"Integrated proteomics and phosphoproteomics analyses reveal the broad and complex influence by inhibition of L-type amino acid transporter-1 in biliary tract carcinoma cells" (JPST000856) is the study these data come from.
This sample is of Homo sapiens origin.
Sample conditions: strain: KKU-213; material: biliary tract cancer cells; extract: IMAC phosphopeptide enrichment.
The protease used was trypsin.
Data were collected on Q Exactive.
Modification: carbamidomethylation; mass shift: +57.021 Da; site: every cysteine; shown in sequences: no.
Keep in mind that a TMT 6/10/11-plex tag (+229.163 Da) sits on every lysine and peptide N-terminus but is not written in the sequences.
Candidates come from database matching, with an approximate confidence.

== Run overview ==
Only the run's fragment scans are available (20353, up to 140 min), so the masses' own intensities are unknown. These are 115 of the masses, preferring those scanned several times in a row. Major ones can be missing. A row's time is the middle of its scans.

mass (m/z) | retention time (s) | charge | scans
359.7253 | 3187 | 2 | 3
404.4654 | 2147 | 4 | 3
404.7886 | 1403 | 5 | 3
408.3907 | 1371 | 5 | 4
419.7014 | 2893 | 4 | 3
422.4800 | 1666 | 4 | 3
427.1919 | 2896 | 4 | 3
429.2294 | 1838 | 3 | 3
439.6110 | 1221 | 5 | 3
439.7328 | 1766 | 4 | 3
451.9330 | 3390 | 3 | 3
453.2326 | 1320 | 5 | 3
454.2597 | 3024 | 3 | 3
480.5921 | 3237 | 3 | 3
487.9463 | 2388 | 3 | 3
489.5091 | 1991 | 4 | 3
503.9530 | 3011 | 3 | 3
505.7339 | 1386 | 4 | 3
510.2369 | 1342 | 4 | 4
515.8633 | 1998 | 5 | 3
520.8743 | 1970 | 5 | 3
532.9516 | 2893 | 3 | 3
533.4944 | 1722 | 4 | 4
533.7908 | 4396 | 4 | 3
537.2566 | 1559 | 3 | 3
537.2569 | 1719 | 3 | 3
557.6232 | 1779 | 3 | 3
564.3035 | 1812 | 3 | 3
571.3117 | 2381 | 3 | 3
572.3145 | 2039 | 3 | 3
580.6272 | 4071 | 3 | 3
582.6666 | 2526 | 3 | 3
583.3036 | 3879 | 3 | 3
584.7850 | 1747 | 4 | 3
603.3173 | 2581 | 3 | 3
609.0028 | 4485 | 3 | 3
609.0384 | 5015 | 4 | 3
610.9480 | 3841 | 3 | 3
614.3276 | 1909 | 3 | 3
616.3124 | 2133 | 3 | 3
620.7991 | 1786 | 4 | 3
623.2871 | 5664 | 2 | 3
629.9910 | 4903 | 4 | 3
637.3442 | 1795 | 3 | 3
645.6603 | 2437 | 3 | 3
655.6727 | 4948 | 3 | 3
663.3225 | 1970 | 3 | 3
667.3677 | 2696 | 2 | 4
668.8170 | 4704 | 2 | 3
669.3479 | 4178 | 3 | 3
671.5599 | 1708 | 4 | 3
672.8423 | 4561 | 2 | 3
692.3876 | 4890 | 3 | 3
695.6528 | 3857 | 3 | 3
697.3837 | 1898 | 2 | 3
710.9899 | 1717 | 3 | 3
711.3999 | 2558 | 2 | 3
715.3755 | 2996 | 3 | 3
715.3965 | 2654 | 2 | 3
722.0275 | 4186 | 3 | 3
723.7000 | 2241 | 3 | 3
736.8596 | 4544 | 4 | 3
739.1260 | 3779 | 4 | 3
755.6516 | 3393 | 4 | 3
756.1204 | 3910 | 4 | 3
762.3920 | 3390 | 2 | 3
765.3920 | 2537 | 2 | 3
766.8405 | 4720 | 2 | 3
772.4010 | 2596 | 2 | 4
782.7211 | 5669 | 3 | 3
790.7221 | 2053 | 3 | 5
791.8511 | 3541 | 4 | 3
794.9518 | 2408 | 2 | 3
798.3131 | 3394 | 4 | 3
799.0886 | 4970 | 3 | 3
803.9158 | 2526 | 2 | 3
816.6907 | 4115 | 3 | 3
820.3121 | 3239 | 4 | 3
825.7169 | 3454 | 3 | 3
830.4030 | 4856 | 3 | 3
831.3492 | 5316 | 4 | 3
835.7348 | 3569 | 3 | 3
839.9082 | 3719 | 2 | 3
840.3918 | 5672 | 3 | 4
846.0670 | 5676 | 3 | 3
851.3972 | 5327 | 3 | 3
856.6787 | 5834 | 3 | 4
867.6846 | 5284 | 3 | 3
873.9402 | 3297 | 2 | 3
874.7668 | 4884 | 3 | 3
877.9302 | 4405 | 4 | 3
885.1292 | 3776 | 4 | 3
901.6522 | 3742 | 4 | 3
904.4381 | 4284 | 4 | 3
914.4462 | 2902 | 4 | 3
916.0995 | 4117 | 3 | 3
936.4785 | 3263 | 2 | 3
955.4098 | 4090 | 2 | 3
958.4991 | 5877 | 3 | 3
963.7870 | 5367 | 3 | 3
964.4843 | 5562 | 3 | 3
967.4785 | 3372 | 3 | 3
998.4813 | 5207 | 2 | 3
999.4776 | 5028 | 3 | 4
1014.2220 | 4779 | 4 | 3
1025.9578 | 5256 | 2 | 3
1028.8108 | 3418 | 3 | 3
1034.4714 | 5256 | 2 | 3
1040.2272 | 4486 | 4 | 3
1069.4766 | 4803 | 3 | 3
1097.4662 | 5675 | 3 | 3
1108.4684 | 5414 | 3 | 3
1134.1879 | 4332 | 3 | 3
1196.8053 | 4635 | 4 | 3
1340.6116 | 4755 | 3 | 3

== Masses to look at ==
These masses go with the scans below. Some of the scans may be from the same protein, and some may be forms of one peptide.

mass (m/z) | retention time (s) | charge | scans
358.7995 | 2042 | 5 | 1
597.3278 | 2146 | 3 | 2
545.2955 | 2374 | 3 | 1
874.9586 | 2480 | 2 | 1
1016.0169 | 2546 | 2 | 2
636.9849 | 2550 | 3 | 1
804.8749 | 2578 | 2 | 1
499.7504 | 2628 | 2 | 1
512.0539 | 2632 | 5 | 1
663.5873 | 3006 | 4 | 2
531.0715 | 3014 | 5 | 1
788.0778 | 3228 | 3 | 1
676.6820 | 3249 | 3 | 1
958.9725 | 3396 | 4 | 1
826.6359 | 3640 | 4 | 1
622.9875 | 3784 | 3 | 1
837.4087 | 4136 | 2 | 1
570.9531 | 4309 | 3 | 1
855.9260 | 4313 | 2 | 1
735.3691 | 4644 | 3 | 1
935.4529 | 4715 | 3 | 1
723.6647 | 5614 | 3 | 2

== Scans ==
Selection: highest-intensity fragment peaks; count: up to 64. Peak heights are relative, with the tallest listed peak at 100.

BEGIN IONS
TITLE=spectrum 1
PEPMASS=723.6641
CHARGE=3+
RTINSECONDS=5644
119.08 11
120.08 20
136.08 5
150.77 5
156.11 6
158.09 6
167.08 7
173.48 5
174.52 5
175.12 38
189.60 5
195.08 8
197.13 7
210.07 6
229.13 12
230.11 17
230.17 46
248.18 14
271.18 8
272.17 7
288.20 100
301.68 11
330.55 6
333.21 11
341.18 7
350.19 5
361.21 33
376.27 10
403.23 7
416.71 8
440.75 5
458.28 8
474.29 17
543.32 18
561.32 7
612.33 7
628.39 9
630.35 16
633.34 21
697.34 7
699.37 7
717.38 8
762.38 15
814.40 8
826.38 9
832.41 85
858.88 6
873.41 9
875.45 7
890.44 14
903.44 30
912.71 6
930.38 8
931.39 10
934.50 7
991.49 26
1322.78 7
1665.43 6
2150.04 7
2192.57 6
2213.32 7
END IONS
Interpretation: MLSS(ph)SDAITQEFM(ox)DLR
Conf.: tentative, 60%
Could also be: MLSSS(ph)DAITQEFM(ox)DLR (doubtful, 25%); MLS(ph)SSDAITQEFM(ox)DLR (doubtful, 10%)
These differ only in where the modification sits.
Source protein: Microtubule-actin cross-linking factor 1, isoforms 1/2/3/4/5 (MACF1, Q9UPN3)
Peak identities for the leading candidate:
mz,ion
120.08,imm(F)
158.09,y1-NH3
175.12,y1
230.11,internal TQ
230.17,cleaved tag
271.18,y2-NH3
288.20,y2
333.21,a1
361.21,b1
403.23,y3
474.29,b2
543.32,b3-H2O
561.32,b3
630.35,b4-H3PO4
633.34,y5-CH4SO
697.34,y5
717.38,b5-H3PO4
762.38,y6-CH4SO
826.38,y6
832.41,b6-H3PO4
890.44,y7-CH4SO
903.44,b7-H3PO4
930.38,b6
991.49,y8-CH4SO

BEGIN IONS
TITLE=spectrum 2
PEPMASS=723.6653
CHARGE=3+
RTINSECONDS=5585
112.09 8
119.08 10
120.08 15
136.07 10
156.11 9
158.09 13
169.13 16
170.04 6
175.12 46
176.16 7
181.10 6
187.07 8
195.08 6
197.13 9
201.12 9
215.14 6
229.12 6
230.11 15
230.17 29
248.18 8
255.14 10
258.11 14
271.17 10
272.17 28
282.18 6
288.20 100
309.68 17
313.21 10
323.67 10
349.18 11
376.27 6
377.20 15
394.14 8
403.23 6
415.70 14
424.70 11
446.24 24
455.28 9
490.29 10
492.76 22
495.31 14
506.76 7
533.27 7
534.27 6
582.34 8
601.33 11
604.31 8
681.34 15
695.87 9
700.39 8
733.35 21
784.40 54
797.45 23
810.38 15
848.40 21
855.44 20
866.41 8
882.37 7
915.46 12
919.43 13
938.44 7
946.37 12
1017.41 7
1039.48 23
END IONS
Interpretation: M(ox)LS(ph)SSDAITQEFMDLR
Conf.: tentative, 50%
Could also be: M(ox)LSS(ph)SDAITQEFMDLR (tentative, 45%)
These differ only in where the modification sits.
Source protein: Microtubule-actin cross-linking factor 1, isoforms 1/2/3/4/5 (MACF1, Q9UPN3)
Peak identities for the leading candidate:
mz,ion
112.09,imm(R-NH3)
120.08,imm(F)
158.09,y1-NH3
175.12,y1
230.17,cleaved tag
271.17,y2-NH3
288.20,y2
377.20,b1
394.14,internal FMD
403.23,y3
490.29,b2
534.27,y4
681.34,y5
810.38,y6
848.40,b6-H3PO4
882.37,b6-CH4SO
919.43,b7-H3PO4
938.44,y7
946.37,b6
1017.41,b7
1039.48,y8

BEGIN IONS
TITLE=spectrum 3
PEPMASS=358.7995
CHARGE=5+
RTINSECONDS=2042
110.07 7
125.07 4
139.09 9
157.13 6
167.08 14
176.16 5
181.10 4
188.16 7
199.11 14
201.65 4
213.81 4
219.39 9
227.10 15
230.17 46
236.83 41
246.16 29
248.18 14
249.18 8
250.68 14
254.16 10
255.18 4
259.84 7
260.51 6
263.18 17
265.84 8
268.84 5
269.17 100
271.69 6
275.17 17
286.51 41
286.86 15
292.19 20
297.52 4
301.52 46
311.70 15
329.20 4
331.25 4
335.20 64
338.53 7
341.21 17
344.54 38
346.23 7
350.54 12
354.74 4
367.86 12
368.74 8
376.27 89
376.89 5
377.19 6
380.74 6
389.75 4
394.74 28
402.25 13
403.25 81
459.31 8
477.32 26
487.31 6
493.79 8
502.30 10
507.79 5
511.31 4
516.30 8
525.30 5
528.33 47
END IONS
Interpretation: RRPPS(ph)PEPSTK
Conf.: fairly confident, 90%
Could also be: RRPPSPEPS(ph)TK (doubtful, 5%)
These differ only in where the modification sits.
Source protein: Spectrin beta chain, non-erythrocytic 1 (SPTBN1, Q01082)
Peak identities for the leading candidate:
mz,ion
213.81,b3³⁺
230.17,cleaved tag
246.16,b4³⁺
263.18,b2-NH3²⁺
271.69,b2²⁺
311.70,b3-NH3²⁺
368.74,b4²⁺
376.27,y1
377.19,b7³⁺
403.25,b5-H3PO4²⁺
459.31,y2-H2O
477.32,y2
516.30,b7-H3PO4²⁺

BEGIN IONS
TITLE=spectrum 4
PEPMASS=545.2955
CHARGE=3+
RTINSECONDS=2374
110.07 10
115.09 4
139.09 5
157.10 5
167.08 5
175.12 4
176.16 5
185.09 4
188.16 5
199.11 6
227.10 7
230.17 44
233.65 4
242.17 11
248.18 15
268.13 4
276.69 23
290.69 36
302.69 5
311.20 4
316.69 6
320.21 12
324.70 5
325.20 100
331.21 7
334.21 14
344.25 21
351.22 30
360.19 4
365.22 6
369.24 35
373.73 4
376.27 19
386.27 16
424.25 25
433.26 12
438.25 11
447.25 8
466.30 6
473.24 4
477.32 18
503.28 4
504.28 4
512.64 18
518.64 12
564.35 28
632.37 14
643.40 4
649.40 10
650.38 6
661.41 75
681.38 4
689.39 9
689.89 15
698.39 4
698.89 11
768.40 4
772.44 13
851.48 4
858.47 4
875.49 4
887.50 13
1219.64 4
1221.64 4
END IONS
Compared with scan 3, the neutral mass is about 156.10 Da lighter. The peaks in common include scan 3's y1 and y2. Shifted by that mass, divided by the ion's charge: scan 3's b4²⁺ to 290.69 (b3²⁺ here).
Interpretation: RPPS(ph)PEPSTK
Conf.: confident, 99%
Source protein: Spectrin beta chain, non-erythrocytic 1 (SPTBN1, Q01082)
Peak identities:
mz,ion
157.10,internal PS-CO
167.08,internal PS-H2O
185.09,internal PS
199.11,internal PE-CO
227.10,internal PE
230.17,cleaved tag
233.65,b2-NH3²⁺
242.17,b2²⁺
290.69,b3²⁺
325.20,b4-H3PO4²⁺
331.21,y4²⁺
373.73,b5-H3PO4²⁺
376.27,y1
386.27,b1
438.25,b6-H3PO4²⁺
466.30,b2-NH3
477.32,y2
512.64,precursor-H3PO4³⁺
564.35,y3
643.40,y4-H2O
649.40,b4-H3PO4
661.41,y4
772.44,y5-H2O
875.49,b6-H3PO4
887.50,y6

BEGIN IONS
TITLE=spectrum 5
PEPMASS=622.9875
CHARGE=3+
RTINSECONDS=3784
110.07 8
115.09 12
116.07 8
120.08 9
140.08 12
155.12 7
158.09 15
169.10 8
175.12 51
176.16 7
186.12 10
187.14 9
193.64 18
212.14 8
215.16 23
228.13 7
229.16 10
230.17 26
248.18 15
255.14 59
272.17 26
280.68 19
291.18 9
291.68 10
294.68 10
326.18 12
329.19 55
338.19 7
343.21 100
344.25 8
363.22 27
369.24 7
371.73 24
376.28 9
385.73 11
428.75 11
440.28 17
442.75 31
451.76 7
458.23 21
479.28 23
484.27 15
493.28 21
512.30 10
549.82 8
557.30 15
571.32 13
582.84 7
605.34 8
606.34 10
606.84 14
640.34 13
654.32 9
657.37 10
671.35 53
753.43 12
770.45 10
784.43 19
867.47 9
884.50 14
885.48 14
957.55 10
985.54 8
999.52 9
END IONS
Interpretation: RAMS(ph)LNTLNVDAPR
Conf.: confident, 99%
Source protein: Kinesin light chain 3 (KLC3, Q6P597)
Peak identities:
mz,ion
158.09,y1-NH3
169.10,internal AP
175.12,y1
193.64,b1²⁺
228.13,internal LN
229.16,b2²⁺
230.17,cleaved tag
255.14,y2-NH3
272.17,y2
294.68,b3²⁺
326.18,y3-NH3
329.19,b4-H3PO4²⁺
343.21,y3
385.73,b5-H3PO4²⁺
440.28,b2-NH3
442.75,b6-H3PO4²⁺
458.23,y4
493.28,b7-H3PO4²⁺
549.82,b8-H3PO4²⁺
557.30,y5
571.32,b3-NH3
606.84,b9-H3PO4²⁺
654.32,y6-NH3
657.37,b4-H3PO4
671.35,y6
770.45,b5-H3PO4
784.43,y7
867.47,y8-H2O
884.50,b6-H3PO4
885.48,y8
985.54,b7-H3PO4
999.52,y9

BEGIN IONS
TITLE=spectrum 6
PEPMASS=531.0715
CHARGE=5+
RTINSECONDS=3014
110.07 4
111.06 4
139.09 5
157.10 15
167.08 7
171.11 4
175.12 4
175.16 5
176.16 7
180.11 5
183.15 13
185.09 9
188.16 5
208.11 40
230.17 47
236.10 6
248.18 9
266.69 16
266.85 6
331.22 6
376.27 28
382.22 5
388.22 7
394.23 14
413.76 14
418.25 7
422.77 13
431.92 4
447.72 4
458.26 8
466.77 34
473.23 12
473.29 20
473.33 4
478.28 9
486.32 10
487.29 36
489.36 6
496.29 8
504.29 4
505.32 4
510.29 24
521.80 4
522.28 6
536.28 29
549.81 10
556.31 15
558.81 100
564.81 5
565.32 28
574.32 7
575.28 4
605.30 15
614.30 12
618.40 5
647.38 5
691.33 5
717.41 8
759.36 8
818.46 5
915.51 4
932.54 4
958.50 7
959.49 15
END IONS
Interpretation: TSS(ph)KESS(ph)PIPSPTSDRK
Conf.: tentative, 40%
Could also be: TS(ph)SKESS(ph)PIPSPTSDRK (doubtful, 35%); TSS(ph)KES(ph)SPIPSPTSDRK (doubtful, 10%); TS(ph)SKES(ph)SPIPSPTSDRK (doubtful, 5%)
These differ only in where the modification sits.
Source protein: Spectrin beta chain, non-erythrocytic 1 (SPTBN1, Q01082)
Peak identities for the leading candidate:
mz,ion
157.10,internal PS-CO
167.08,internal PS-H2O
185.09,internal PS
230.17,cleaved tag
266.69,y2²⁺
331.22,b1
376.27,y1
418.25,b2
422.77,b4-H3PO4²⁺
458.26,y6-NH3²⁺
466.77,y6²⁺
487.29,b5-H3PO4²⁺
510.29,y7²⁺
536.28,b5²⁺
549.81,y8-H2O²⁺
558.81,y8²⁺
614.30,b7-H3PO4²⁺
717.41,y4-NH3
759.36,b16³⁺
818.46,y5-NH3
915.51,y6-NH3
932.54,y6

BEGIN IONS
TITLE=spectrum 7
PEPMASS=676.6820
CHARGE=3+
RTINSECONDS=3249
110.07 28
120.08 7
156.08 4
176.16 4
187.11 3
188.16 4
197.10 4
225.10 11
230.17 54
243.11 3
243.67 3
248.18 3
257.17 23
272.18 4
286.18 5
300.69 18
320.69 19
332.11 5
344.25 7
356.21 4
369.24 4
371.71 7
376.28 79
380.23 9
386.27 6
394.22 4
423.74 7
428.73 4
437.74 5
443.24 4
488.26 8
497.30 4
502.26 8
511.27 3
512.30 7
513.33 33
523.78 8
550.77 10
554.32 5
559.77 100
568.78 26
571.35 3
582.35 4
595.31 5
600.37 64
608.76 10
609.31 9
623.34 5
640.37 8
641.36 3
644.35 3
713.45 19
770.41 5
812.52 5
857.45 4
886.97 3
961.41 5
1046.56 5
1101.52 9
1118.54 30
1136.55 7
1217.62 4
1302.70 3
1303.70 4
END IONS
Interpretation: RQGS(ph)FSEDVISHK
Conf.: confident, 98%
Source protein: Microtubule-actin cross-linking factor 1, isoforms 1/2/3/4/5 (MACF1, Q9UPN3)
Peak identities:
mz,ion
110.07,imm(H)
120.08,imm(F)
197.10,internal SH-CO
225.10,internal SH
230.17,cleaved tag
257.17,y2²⁺
286.18,b3²⁺
300.69,y3²⁺
320.69,b4-H3PO4²⁺
332.11,internal SED
376.28,y1
386.27,b1
394.22,b5-H3PO4²⁺
437.74,b6-H3PO4²⁺
497.30,b2-NH3
502.26,b7-H3PO4²⁺
513.33,y2
554.32,b3-NH3
559.77,b8-H3PO4²⁺
571.35,b3
582.35,y3-H2O
600.37,y3
608.76,b8²⁺
609.31,b9-H3PO4²⁺
640.37,b4-H3PO4
713.45,y4
812.52,y5
1118.54,b8-H3PO4
1217.62,b9-H3PO4

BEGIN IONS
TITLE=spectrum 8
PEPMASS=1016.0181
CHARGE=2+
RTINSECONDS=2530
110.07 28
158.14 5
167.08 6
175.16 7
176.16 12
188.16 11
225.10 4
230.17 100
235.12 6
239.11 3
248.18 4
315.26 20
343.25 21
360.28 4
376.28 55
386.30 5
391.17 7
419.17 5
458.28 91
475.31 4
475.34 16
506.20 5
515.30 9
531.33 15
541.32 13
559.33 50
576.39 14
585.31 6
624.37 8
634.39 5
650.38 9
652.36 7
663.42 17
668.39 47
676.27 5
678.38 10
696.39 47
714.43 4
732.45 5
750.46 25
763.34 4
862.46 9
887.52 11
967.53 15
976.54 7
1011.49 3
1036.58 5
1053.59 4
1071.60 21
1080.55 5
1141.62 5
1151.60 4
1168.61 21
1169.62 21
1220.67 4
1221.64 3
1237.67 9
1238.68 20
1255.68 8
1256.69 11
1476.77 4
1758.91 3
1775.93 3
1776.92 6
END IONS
Interpretation: IDTHPS(ph)PSHSSTVK
Conf.: confident, 99%
Source protein: THO complex subunit 2 (THOC2, Q8NI27)
Peak identities:
mz,ion
110.07,imm(H)
225.10,internal SH
230.17,cleaved tag
235.12,internal HP
239.11,internal TH
315.26,a1
343.25,b1
376.28,y1
458.28,b2
475.34,y2
531.33,a3
541.32,b3-H2O
559.33,b3
576.39,y3
663.42,y4
668.39,a4
678.38,b4-H2O
696.39,b4
732.45,y5-H2O
750.46,y5
862.46,b6-H3PO4
887.52,y6
1053.59,y8-H2O
1071.60,y8
1237.67,y10-H3PO4

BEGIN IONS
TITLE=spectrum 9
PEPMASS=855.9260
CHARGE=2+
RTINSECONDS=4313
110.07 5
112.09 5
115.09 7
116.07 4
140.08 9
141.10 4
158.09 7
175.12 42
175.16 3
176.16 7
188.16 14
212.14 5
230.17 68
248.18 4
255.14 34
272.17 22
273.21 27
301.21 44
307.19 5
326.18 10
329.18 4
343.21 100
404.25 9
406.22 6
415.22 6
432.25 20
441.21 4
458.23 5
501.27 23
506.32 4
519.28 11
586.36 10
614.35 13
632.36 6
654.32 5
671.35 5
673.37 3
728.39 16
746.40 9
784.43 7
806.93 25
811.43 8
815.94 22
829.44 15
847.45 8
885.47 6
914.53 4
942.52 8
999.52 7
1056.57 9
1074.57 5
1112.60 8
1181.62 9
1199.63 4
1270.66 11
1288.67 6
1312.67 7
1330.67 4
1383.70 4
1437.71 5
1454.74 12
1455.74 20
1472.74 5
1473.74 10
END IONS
Against scan 5, this peptide measures about 156.10 Da lighter. The peaks in common include scan 5's y1, y2, y3, y4, y6, y7, y8 and y9.
Interpretation: AMS(ph)LNTLNVDAPR
Conf.: confident, 98%
Source protein: Kinesin light chain 3 (KLC3, Q6P597)
Peak identities:
mz,ion
112.09,imm(R-NH3)
158.09,y1-NH3
175.12,y1
230.17,cleaved tag
255.14,y2-NH3
272.17,y2
273.21,a1
301.21,b1
326.18,y3-NH3
329.18,internal LNT
343.21,y3
404.25,a2
432.25,b2
441.21,y4-NH3
458.23,y4
501.27,b3-H3PO4
614.35,b4-H3PO4
654.32,y6-NH3
671.35,y6
728.39,b5-H3PO4
784.43,y7
806.93,precursor-H3PO4²⁺
829.44,b6-H3PO4
885.47,y8
942.52,b7-H3PO4
999.52,y9
1056.57,b8-H3PO4
1112.60,y10
1181.62,y11-H3PO4
1270.66,b10-H3PO4
1312.67,y12-H3PO4

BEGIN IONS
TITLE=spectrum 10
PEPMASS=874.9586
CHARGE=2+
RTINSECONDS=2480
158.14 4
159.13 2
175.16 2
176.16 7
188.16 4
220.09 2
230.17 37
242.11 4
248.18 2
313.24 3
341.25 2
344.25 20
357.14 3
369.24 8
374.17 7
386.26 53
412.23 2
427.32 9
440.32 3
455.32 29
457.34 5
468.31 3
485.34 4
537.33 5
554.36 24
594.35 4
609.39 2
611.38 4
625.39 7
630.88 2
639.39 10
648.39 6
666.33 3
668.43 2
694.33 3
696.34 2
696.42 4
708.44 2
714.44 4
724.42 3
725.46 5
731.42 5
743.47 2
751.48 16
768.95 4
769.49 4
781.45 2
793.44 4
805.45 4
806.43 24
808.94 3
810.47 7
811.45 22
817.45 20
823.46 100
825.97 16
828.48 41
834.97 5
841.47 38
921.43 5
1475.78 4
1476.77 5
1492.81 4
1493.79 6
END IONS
Interpretation: RVS(ph)GPDPKPGSN
Conf.: confident, 99%
Source protein: Ubiquitin-like modifier-activating enzyme 1 (UBA1, P22314)
Peak identities:
mz,ion
220.09,y2
230.17,cleaved tag
242.11,internal PGS
357.14,y4-NH3
374.17,y4
412.23,b6-H3PO4²⁺
427.32,internal PK-CO
455.32,internal PK
457.34,a2
468.31,b2-NH3
485.34,b2
554.36,b3-H3PO4
609.39,internal PKPG
611.38,b4-H3PO4
639.39,b8-H3PO4²⁺
696.42,internal PKPGS
708.44,b5-H3PO4
731.42,y5
810.47,y6-H2O
811.45,y6-NH3
823.46,b6-H3PO4
825.97,precursor-H3PO4²⁺
828.48,y6
921.43,b6

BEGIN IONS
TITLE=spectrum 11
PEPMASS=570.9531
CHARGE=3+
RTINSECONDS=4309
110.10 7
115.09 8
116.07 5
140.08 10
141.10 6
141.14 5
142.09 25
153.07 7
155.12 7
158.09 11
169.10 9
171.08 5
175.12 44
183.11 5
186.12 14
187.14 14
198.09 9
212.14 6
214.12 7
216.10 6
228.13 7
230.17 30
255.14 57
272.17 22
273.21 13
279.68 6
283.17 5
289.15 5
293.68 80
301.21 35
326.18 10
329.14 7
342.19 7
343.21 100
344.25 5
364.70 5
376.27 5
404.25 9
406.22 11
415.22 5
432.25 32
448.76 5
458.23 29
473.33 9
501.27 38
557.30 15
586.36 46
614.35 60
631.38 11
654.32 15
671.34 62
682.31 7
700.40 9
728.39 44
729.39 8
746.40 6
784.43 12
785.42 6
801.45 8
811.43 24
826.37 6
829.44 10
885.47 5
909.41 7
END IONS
The same neutral mass as scan 9, in a different charge state and at about the same time. Recurring here: scan 9's b2, y1, y2, y3, y4, y6, y7 and y8.
Interpretation: AMS(ph)LNTLNVDAPR
Conf.: confident, 99%
Source protein: Kinesin light chain 3 (KLC3, Q6P597)
Peak identities:
mz,ion
141.10,internal AP-CO
158.09,y1-NH3
169.10,internal AP
175.12,y1
186.12,internal NV-CO
198.09,internal NT-H2O
214.12,internal NV
216.10,internal NT
228.13,internal LN
230.17,cleaved tag
255.14,y2-NH3
272.17,y2
273.21,a1
301.21,b1
326.18,y3-NH3
329.14,internal NVD
343.21,y3
404.25,a2
432.25,b2
458.23,y4
501.27,b3-H3PO4
557.30,y5
614.35,b4-H3PO4
654.32,y6-NH3
671.34,y6
728.39,b5-H3PO4
784.43,y7
826.37,b5
829.44,b6-H3PO4
885.47,y8
909.41,b6-H2O

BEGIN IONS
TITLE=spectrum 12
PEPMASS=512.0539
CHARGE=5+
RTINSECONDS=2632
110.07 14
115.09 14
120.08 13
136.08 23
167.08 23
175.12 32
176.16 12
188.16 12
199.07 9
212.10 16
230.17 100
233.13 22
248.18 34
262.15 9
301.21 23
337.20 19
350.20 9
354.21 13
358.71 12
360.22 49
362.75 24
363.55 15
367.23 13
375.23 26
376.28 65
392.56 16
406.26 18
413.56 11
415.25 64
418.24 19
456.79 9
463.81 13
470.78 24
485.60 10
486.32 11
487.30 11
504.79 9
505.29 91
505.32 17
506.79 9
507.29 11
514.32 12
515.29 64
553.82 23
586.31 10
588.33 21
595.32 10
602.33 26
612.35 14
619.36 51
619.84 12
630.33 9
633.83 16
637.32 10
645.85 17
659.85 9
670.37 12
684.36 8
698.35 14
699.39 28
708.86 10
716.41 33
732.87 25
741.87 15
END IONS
Interpretation: HKSES(ph)PCESPYPNEK
Conf.: confident, 99%
Source protein: THO complex subunit 2 (THOC2, Q8NI27)
Peak identities:
mz,ion
110.07,imm(H)
136.08,imm(Y)
230.17,cleaved tag
350.20,y4-NH3²⁺
358.71,y4²⁺
362.75,b2²⁺
367.23,b1
376.28,y1
406.26,b3²⁺
470.78,b4²⁺
487.30,y2-H2O
505.29,b5-H3PO4²⁺
553.82,b6-H3PO4²⁺
602.33,y3-NH3
619.36,y3
633.83,b7-H3PO4²⁺
698.35,b8-H3PO4²⁺
699.39,y4-NH3
716.41,y4
741.87,b9-H3PO4²⁺

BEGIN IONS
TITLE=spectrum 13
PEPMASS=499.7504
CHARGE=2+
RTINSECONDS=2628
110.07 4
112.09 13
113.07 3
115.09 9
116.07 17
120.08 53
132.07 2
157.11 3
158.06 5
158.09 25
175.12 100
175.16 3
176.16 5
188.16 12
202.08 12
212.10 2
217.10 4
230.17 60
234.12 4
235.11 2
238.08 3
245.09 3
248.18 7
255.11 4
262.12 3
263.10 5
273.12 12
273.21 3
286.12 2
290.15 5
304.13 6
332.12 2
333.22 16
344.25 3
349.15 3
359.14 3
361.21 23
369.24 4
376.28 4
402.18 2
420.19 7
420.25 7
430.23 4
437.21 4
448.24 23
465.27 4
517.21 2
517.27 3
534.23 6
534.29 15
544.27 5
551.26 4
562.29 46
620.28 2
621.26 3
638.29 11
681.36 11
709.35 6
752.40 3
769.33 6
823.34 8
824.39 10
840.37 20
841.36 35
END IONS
Interpretation: MSTAM(ox)GR
Conf.: fairly confident, 85%
Could also be: something else (doubtful, 15%)
Source protein: Gamma-interferon-inducible protein 16 (IFI16, Q16666)
Peak identities:
mz,ion
112.09,imm(R-NH3)
157.11,y1-H2O
158.09,y1-NH3
175.12,y1
217.10,y4-NH3²⁺
230.17,cleaved tag
333.22,a1
361.21,b1
420.25,a2
430.23,b2-H2O
448.24,b2
534.23,y5-NH3
551.26,y5
620.28,y6-H2O
621.26,y6-NH3
638.29,y6
824.39,b6

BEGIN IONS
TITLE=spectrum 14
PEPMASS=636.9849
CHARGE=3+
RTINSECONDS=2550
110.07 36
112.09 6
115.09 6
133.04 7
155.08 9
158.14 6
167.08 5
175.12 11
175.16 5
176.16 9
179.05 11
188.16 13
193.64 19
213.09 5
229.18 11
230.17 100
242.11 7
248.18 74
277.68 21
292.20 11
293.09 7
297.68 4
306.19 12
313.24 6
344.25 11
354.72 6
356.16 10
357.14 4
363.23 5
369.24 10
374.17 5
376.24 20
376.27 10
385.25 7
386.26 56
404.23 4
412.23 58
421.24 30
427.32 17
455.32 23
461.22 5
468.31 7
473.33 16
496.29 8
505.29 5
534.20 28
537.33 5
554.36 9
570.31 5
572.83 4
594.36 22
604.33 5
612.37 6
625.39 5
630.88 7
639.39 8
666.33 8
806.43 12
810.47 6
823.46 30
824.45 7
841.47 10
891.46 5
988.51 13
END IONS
Interpretation: RVS(ph)GPDPKPGSNC
Conf.: doubtful, 30%
Could also be: something else (leaning, 70%)
Source protein: Ubiquitin-like modifier-activating enzyme 1 (UBA1, P22314), if the peptide is right
Peak identities:
mz,ion
112.09,imm(R-NH3)
133.04,imm(C(cam))
179.05,y1
193.64,b1²⁺
230.17,cleaved tag
242.11,internal PGS
277.68,b3-H3PO4²⁺
293.09,y2
306.19,b4-H3PO4²⁺
354.72,b5-H3PO4²⁺
356.16,internal PGSN
412.23,b6-H3PO4²⁺
461.22,b6²⁺
468.31,b2-NH3
534.20,y5
554.36,b3-H3PO4
604.33,precursor-H3PO4³⁺
639.39,b8-H3PO4²⁺
810.47,internal PKPGSN
823.46,b6-H3PO4
891.46,y6
988.51,y7

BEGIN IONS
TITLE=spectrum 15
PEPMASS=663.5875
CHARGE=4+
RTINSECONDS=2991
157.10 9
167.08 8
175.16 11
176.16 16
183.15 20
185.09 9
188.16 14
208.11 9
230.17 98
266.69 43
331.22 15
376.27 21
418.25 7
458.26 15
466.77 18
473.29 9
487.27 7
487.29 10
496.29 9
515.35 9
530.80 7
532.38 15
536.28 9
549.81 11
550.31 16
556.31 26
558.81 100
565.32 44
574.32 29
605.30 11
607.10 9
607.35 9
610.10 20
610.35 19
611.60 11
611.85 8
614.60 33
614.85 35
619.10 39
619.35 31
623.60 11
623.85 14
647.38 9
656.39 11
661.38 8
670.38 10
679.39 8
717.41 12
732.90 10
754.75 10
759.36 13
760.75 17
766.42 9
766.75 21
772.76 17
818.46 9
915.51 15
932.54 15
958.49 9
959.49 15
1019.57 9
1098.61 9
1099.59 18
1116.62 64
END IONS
Interpretation: TSS(ph)KESS(ph)PIPSPTSDRK
Conf.: leaning, 80%
Could also be: TS(ph)SKESS(ph)PIPSPTSDRK (doubtful, 10%)
These differ only in where the modification sits.
Source protein: Spectrin beta chain, non-erythrocytic 1 (SPTBN1, Q01082)
Peak identities for the leading candidate:
mz,ion
230.17,cleaved tag
266.69,y2²⁺
331.22,b1
376.27,y1
418.25,b2
458.26,y6-NH3²⁺
466.77,y6²⁺
487.27,b3-H3PO4
487.29,b5-H3PO4²⁺
515.35,y2-NH3
530.80,b6-H3PO4²⁺
532.38,y2
536.28,b5²⁺
549.81,y8-H2O²⁺
558.81,y8²⁺
717.41,y4-NH3
759.36,b16³⁺
818.46,y5-NH3
915.51,y6-NH3
932.54,y6
1019.57,y7
1098.61,y8-H2O
1099.59,y8-NH3
1116.62,y8

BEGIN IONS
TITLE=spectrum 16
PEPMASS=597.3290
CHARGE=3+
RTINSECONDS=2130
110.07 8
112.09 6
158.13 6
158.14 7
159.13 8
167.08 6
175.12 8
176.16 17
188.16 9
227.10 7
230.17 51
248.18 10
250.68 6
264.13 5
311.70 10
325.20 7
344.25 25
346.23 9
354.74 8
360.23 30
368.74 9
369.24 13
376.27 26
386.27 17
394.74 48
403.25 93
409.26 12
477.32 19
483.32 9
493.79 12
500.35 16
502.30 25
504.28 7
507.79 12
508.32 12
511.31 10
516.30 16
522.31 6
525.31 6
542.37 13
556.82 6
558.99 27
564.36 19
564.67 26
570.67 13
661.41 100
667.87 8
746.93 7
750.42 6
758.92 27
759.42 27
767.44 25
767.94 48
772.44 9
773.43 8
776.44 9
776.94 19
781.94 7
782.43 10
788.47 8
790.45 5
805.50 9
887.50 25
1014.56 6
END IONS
Same neutral mass as scan 3, at another charge. The peaks in common include scan 3's b4²⁺, y1 and y2.
Interpretation: RRPPS(ph)PEPSTK
Conf.: confident, 99%
Source protein: Spectrin beta chain, non-erythrocytic 1 (SPTBN1, Q01082)
Peak identities:
mz,ion
112.09,imm(R-NH3)
227.10,internal PE
230.17,cleaved tag
311.70,b3-NH3²⁺
360.23,b4-NH3²⁺
368.74,b4²⁺
376.27,y1
386.27,b1
403.25,b5-H3PO4²⁺
477.32,y2
516.30,b7-H3PO4²⁺
542.37,b2
564.36,y3
564.67,precursor-H3PO4³⁺
661.41,y4
772.44,y5-H2O
790.45,y5
805.50,b5-H3PO4
887.50,y6

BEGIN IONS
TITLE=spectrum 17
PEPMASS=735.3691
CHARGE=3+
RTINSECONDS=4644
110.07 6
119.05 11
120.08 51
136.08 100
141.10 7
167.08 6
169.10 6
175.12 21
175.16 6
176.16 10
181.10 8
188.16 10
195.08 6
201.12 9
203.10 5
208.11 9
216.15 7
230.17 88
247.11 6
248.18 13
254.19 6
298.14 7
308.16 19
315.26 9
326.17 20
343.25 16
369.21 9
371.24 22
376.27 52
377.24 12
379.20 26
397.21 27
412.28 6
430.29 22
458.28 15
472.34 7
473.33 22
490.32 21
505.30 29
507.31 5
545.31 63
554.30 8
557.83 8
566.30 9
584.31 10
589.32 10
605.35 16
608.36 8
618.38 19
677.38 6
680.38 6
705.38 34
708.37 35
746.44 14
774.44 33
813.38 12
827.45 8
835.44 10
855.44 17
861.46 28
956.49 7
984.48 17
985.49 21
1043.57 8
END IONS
Interpretation: FQIQDIS(ph)VETEDNK
Conf.: fairly confident, 95%
Source protein: Spectrin beta chain, non-erythrocytic 1 (SPTBN1, Q01082) (or a close relative)
Peak identities:
mz,ion
120.08,imm(F)
230.17,cleaved tag
376.27,y1
377.24,b1
490.32,y2
505.30,b2
605.35,y3
618.38,b3
746.44,b4
835.44,y5
861.46,b5
1043.57,b7-H3PO4

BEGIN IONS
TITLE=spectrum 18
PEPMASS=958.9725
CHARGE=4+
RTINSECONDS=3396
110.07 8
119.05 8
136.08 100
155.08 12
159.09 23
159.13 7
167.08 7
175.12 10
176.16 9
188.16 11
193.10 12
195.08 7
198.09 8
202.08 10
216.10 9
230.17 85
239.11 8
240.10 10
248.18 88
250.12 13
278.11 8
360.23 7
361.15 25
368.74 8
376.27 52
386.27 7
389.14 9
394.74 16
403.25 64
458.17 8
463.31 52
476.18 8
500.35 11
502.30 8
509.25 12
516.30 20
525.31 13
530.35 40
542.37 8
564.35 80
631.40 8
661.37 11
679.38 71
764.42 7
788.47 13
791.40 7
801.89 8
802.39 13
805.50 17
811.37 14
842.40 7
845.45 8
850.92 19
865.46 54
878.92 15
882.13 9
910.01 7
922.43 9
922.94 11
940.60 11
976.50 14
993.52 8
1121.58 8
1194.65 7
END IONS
Interpretation: RRPPS(ph)PEPSTKVS(ph)EEAESQQQWDTSK at M+1
Conf.: doubtful, 25%
Could also be: RRPPS(ph)PEPS(ph)TKVSEEAESQQQWDTSK at M+1 (doubtful, 25%); RRPPS(ph)PEPSTKVSEEAES(ph)QQQWDTSK at M+1 (doubtful, 20%); RRPPS(ph)PEPST(ph)KVSEEAESQQQWDTSK at M+1 (doubtful, 20%)
These differ only in where the modification sits.
Source protein: Spectrin beta chain, non-erythrocytic 1 (SPTBN1, Q01082)
Peak identities for the leading candidate:
mz,ion
159.09,imm(W)
198.09,internal SQ-H2O
216.10,internal SQ
230.17,cleaved tag
360.23,b4-NH3²⁺
368.74,b4²⁺
376.27,y1
386.27,b1
403.25,b5-H3PO4²⁺
463.31,y2
516.30,b7-H3PO4²⁺
542.37,b2
564.35,y3
661.37,y4-H2O
679.38,y4
805.50,b5-H3PO4
865.46,y5
976.50,y6-NH3
993.52,y6
1121.58,y7

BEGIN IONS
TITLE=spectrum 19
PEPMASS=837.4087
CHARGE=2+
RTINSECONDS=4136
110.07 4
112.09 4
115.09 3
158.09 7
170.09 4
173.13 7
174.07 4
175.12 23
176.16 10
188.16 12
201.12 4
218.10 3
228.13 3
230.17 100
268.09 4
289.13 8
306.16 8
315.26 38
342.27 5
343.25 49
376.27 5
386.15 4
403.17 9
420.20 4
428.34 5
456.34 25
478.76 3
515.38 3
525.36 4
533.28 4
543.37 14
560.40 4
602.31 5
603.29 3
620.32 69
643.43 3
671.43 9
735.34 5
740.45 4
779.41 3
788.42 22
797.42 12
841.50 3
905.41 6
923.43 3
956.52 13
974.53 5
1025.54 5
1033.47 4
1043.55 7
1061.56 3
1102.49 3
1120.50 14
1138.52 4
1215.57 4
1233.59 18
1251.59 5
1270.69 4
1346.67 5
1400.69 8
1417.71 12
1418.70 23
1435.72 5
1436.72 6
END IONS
Interpretation: ILSQS(ph)TDSLNMR
Conf.: tentative, 60%
Could also be: ILSQST(ph)DSLNMR (doubtful, 35%)
These differ only in where the modification sits.
Source protein: Rho guanine nucleotide exchange factor 2 (ARHGEF2, Q92974)
Peak identities for the leading candidate:
mz,ion
112.09,imm(R-NH3)
158.09,y1-NH3
173.13,internal LS-CO
175.12,y1
201.12,internal LS
228.13,internal LN
230.17,cleaved tag
289.13,y2-NH3
306.16,y2
315.26,a1
343.25,b1
403.17,y3-NH3
420.20,y3
428.34,a2
456.34,b2
515.38,a3
525.36,b3-H2O
533.28,y4
543.37,b3
602.31,y5-H2O
603.29,y5-NH3
620.32,y5
643.43,a4
671.43,b4
735.34,y6
740.45,b5-H3PO4
788.42,precursor-H3PO4²⁺
841.50,b6-H3PO4
905.41,y8-H3PO4
956.52,b7-H3PO4
1033.47,y9-H3PO4
1043.55,b8-H3PO4
1120.50,y10-H3PO4
1233.59,y11-H3PO4
1270.69,b10-H3PO4

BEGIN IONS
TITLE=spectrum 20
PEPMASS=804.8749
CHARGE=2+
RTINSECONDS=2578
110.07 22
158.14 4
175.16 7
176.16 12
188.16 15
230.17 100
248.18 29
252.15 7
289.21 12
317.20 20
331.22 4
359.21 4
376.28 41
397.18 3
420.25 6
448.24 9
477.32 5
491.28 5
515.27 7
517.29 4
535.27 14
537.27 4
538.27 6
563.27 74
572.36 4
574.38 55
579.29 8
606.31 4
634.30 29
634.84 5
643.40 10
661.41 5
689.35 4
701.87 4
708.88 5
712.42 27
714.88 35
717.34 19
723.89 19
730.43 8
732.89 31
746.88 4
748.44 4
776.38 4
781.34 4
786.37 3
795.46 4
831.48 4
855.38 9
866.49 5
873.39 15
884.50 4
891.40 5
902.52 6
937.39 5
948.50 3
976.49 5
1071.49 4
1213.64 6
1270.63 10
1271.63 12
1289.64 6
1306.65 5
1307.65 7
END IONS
Interpretation: SMDAM(ox)S(ph)SPTK
Conf.: leaning, 65%
Could also be: SMDAM(ox)SS(ph)PTK (doubtful, 30%)
These differ only in where the modification sits.
Source protein: Microtubule-actin cross-linking factor 1, isoforms 1/2/3/4/5 (MACF1, Q9UPN3)
Peak identities for the leading candidate:
mz,ion
230.17,cleaved tag
289.21,a1
317.20,b1
376.28,y1
420.25,a2
448.24,b2
477.32,y2
535.27,a3
563.27,b3
574.38,y3
606.31,a4
634.30,b4
643.40,y4-H2O
661.41,y4
717.34,b5-CH4SO
730.43,y5-H3PO4
781.34,b5
937.39,b7-H3PO4
948.50,y7-H3PO4

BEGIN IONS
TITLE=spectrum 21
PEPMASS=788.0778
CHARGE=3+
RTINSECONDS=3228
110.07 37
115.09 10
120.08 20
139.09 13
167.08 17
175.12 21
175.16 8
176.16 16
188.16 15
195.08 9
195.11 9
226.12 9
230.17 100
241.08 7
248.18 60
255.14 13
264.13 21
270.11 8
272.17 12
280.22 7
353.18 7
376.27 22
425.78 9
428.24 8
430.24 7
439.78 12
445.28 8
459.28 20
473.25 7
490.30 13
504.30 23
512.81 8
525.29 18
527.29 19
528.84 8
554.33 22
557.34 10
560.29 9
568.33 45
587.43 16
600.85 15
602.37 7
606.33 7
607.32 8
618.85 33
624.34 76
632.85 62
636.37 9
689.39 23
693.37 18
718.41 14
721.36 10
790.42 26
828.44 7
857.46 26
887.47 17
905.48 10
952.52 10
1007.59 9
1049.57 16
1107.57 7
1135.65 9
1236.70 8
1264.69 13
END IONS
Interpretation: KYQEQELPPS(ph)PPSAPR
Conf.: confident, 99%
Source protein: Ras-related protein R-Ras (RRAS, P10301)
Peak identities:
mz,ion
175.12,y1
230.17,cleaved tag
255.14,y2-NH3
272.17,y2
353.18,internal PPSA
430.24,y4
439.78,b3²⁺
504.30,b4²⁺
527.29,y5
568.33,b5²⁺
587.43,b1
606.33,y6-H2O
607.32,y6-NH3
624.34,y6
632.85,b6²⁺
689.39,b7²⁺
693.37,y7-H3PO4
790.42,y8-H3PO4
887.47,y9-H3PO4
1007.59,b4
1135.65,b5
1236.70,a6
1264.69,b6

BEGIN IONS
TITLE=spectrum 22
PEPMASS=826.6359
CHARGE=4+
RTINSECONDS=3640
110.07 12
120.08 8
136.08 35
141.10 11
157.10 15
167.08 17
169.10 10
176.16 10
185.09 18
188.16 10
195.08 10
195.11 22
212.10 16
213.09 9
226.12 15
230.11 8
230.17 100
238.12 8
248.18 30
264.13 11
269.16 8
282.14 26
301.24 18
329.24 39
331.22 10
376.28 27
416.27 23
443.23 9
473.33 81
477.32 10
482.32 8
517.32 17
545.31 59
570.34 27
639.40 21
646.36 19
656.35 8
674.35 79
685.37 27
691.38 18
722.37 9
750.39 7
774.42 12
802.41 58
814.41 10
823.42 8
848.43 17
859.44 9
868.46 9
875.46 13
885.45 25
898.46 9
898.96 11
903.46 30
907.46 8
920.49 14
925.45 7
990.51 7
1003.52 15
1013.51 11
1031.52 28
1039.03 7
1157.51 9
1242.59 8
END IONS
Interpretation: VSEEQTQPPS(ph)PAGAGMSTAMGRSPS(ph)PK
Conf.: leaning, 65%
Could also be: VSEEQTQPPS(ph)PAGAGMSTAMGRS(ph)PSPK (doubtful, 5%); VSEEQTQPPS(ph)PAGAGMS(ph)TAMGRSPSPK (doubtful, 5%); VSEEQTQPPSPAGAGMSTAMGRS(ph)PS(ph)PK (doubtful, 5%); something else (doubtful, 20%)
These differ only in where the modification sits.
Source protein: Gamma-interferon-inducible protein 16 (IFI16, Q16666)
Peak identities for the leading candidate:
mz,ion
141.10,internal PA-CO
157.10,internal SP-CO
167.08,internal SP-H2O
169.10,internal PA
185.09,internal SP
195.11,internal PP
212.10,internal QT-H2O
226.12,internal QP
230.11,internal QT
230.17,cleaved tag
301.24,a1
329.24,b1
376.28,y1
416.27,b2
473.33,y2
517.32,a3
545.31,b3
639.40,y4-H3PO4
646.36,a4
656.35,b4-H2O
674.35,b4
774.42,a5
802.41,b5
823.42,y15-H3PO4²⁺
885.45,b6-H2O
903.46,b6
907.46,y17-H3PO4²⁺
1003.52,a7
1013.51,b7-H2O
1031.52,b7

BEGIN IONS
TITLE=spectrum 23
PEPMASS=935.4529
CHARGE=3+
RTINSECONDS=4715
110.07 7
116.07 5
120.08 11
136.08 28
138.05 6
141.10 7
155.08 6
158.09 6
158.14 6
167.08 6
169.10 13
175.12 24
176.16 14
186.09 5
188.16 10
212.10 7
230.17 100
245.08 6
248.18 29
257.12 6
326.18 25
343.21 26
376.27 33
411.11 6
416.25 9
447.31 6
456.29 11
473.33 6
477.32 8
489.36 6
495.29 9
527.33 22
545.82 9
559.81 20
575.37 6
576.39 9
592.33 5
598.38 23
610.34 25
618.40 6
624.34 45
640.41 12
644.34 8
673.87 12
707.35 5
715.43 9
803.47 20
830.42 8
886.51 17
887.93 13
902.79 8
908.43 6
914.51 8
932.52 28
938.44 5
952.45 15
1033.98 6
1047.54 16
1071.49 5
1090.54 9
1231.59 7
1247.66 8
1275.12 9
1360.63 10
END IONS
Interpretation: WKSEEEVES(ph)DDEYLALPAR
Conf.: confident, 99%
Source protein: Centrosomal protein of 68 kDa (CEP68, Q76N32)
Peak identities:
mz,ion
136.08,imm(Y)
141.10,internal PA-CO
158.09,y1-NH3
169.10,internal PA
175.12,y1
230.17,cleaved tag
245.08,internal DE
326.18,y3-NH3
343.21,y3
416.25,b1
456.29,y4
495.29,b4²⁺
527.33,y5
559.81,b5²⁺
624.34,b6²⁺
640.41,y6
673.87,b7²⁺
803.47,y7
830.42,b10-H3PO4²⁺
887.93,b11-H3PO4²⁺
902.79,precursor-H3PO4³⁺
914.51,y8-H2O
932.52,y8
952.45,b12-H3PO4²⁺
1033.98,b13-H3PO4²⁺
1047.54,y9
1247.66,b6
1360.63,y12-H3PO4

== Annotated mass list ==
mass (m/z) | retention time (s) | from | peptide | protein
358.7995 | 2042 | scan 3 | RRPPS(ph)PEPSTK (site uncertain) | SPTBN1
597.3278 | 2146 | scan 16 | RRPPS(ph)PEPSTK | SPTBN1
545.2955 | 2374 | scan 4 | RPPS(ph)PEPSTK | SPTBN1
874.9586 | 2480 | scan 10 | RVS(ph)GPDPKPGSN | UBA1
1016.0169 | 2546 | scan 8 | IDTHPS(ph)PSHSSTVK | THOC2
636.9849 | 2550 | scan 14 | RVS(ph)GPDPKPGSNC (only a guess) | UBA1, if the peptide is right
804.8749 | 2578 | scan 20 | SMDAM(ox)S(ph)SPTK (site uncertain) | MACF1
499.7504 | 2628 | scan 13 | MSTAM(ox)GR | IFI16
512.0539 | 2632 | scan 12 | HKSES(ph)PCESPYPNEK | THOC2
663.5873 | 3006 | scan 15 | TSS(ph)KESS(ph)PIPSPTSDRK (site uncertain) | SPTBN1
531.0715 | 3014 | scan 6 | TSS(ph)KESS(ph)PIPSPTSDRK (site uncertain) | SPTBN1
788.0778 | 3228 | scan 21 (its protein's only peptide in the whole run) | KYQEQELPPS(ph)PPSAPR | RRAS (rests on one peptide)
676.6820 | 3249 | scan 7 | RQGS(ph)FSEDVISHK | MACF1
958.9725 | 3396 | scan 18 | RRPPS(ph)PEPSTKVS(ph)EEAESQQQWDTSK at M+1 (site uncertain) | SPTBN1
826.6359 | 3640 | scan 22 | VSEEQTQPPS(ph)PAGAGMSTAMGRSPS(ph)PK (site uncertain) | IFI16
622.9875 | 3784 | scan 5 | RAMS(ph)LNTLNVDAPR | KLC3
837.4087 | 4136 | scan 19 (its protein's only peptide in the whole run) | ILSQS(ph)TDSLNMR (site uncertain) | ARHGEF2 (rests on one peptide)
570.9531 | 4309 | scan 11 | AMS(ph)LNTLNVDAPR | KLC3
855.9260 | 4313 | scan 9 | AMS(ph)LNTLNVDAPR | KLC3
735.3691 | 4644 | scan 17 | FQIQDIS(ph)VETEDNK | SPTBN1 (or a close relative)
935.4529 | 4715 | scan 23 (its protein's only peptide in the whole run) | WKSEEEVES(ph)DDEYLALPAR | CEP68 (rests on one peptide)
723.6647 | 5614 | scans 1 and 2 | MLSS(ph)SDAITQEFM(ox)DLR (site uncertain) | MACF1

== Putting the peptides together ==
- Scans 1, 2, 7 and 20: 3 peptides of Microtubule-actin cross-linking factor 1, isoforms 1/2/3/4/5 (MACF1, Q9UPN3). These scans cover residues 1374-1389, 3924-3936 and 4490-4499 of its 7388 residues.
- Scans 3, 4, 6, 15, 16, 17 and 18: 5 peptides of Spectrin beta chain, non-erythrocytic 1 (SPTBN1, Q01082). These scans cover residues 157-170, 2098-2123 and 2159-2175 of its 2364 residues. 1 of the peptides could also come from a close relative.
- Scans 5, 9 and 11: 2 peptides of Kinesin light chain 3 (KLC3, Q6P597). These scans cover residues 463-476 of its 504 residues.
- Scans 8 and 12: 2 peptides of THO complex subunit 2 (THOC2, Q8NI27). These scans cover residues 1412-1425 and 1512-1526 of its 1593 residues.
- Scans 13 and 22: 2 peptides of Gamma-interferon-inducible protein 16 (IFI16, Q16666). These scans cover residues 144-170 of its 785 residues.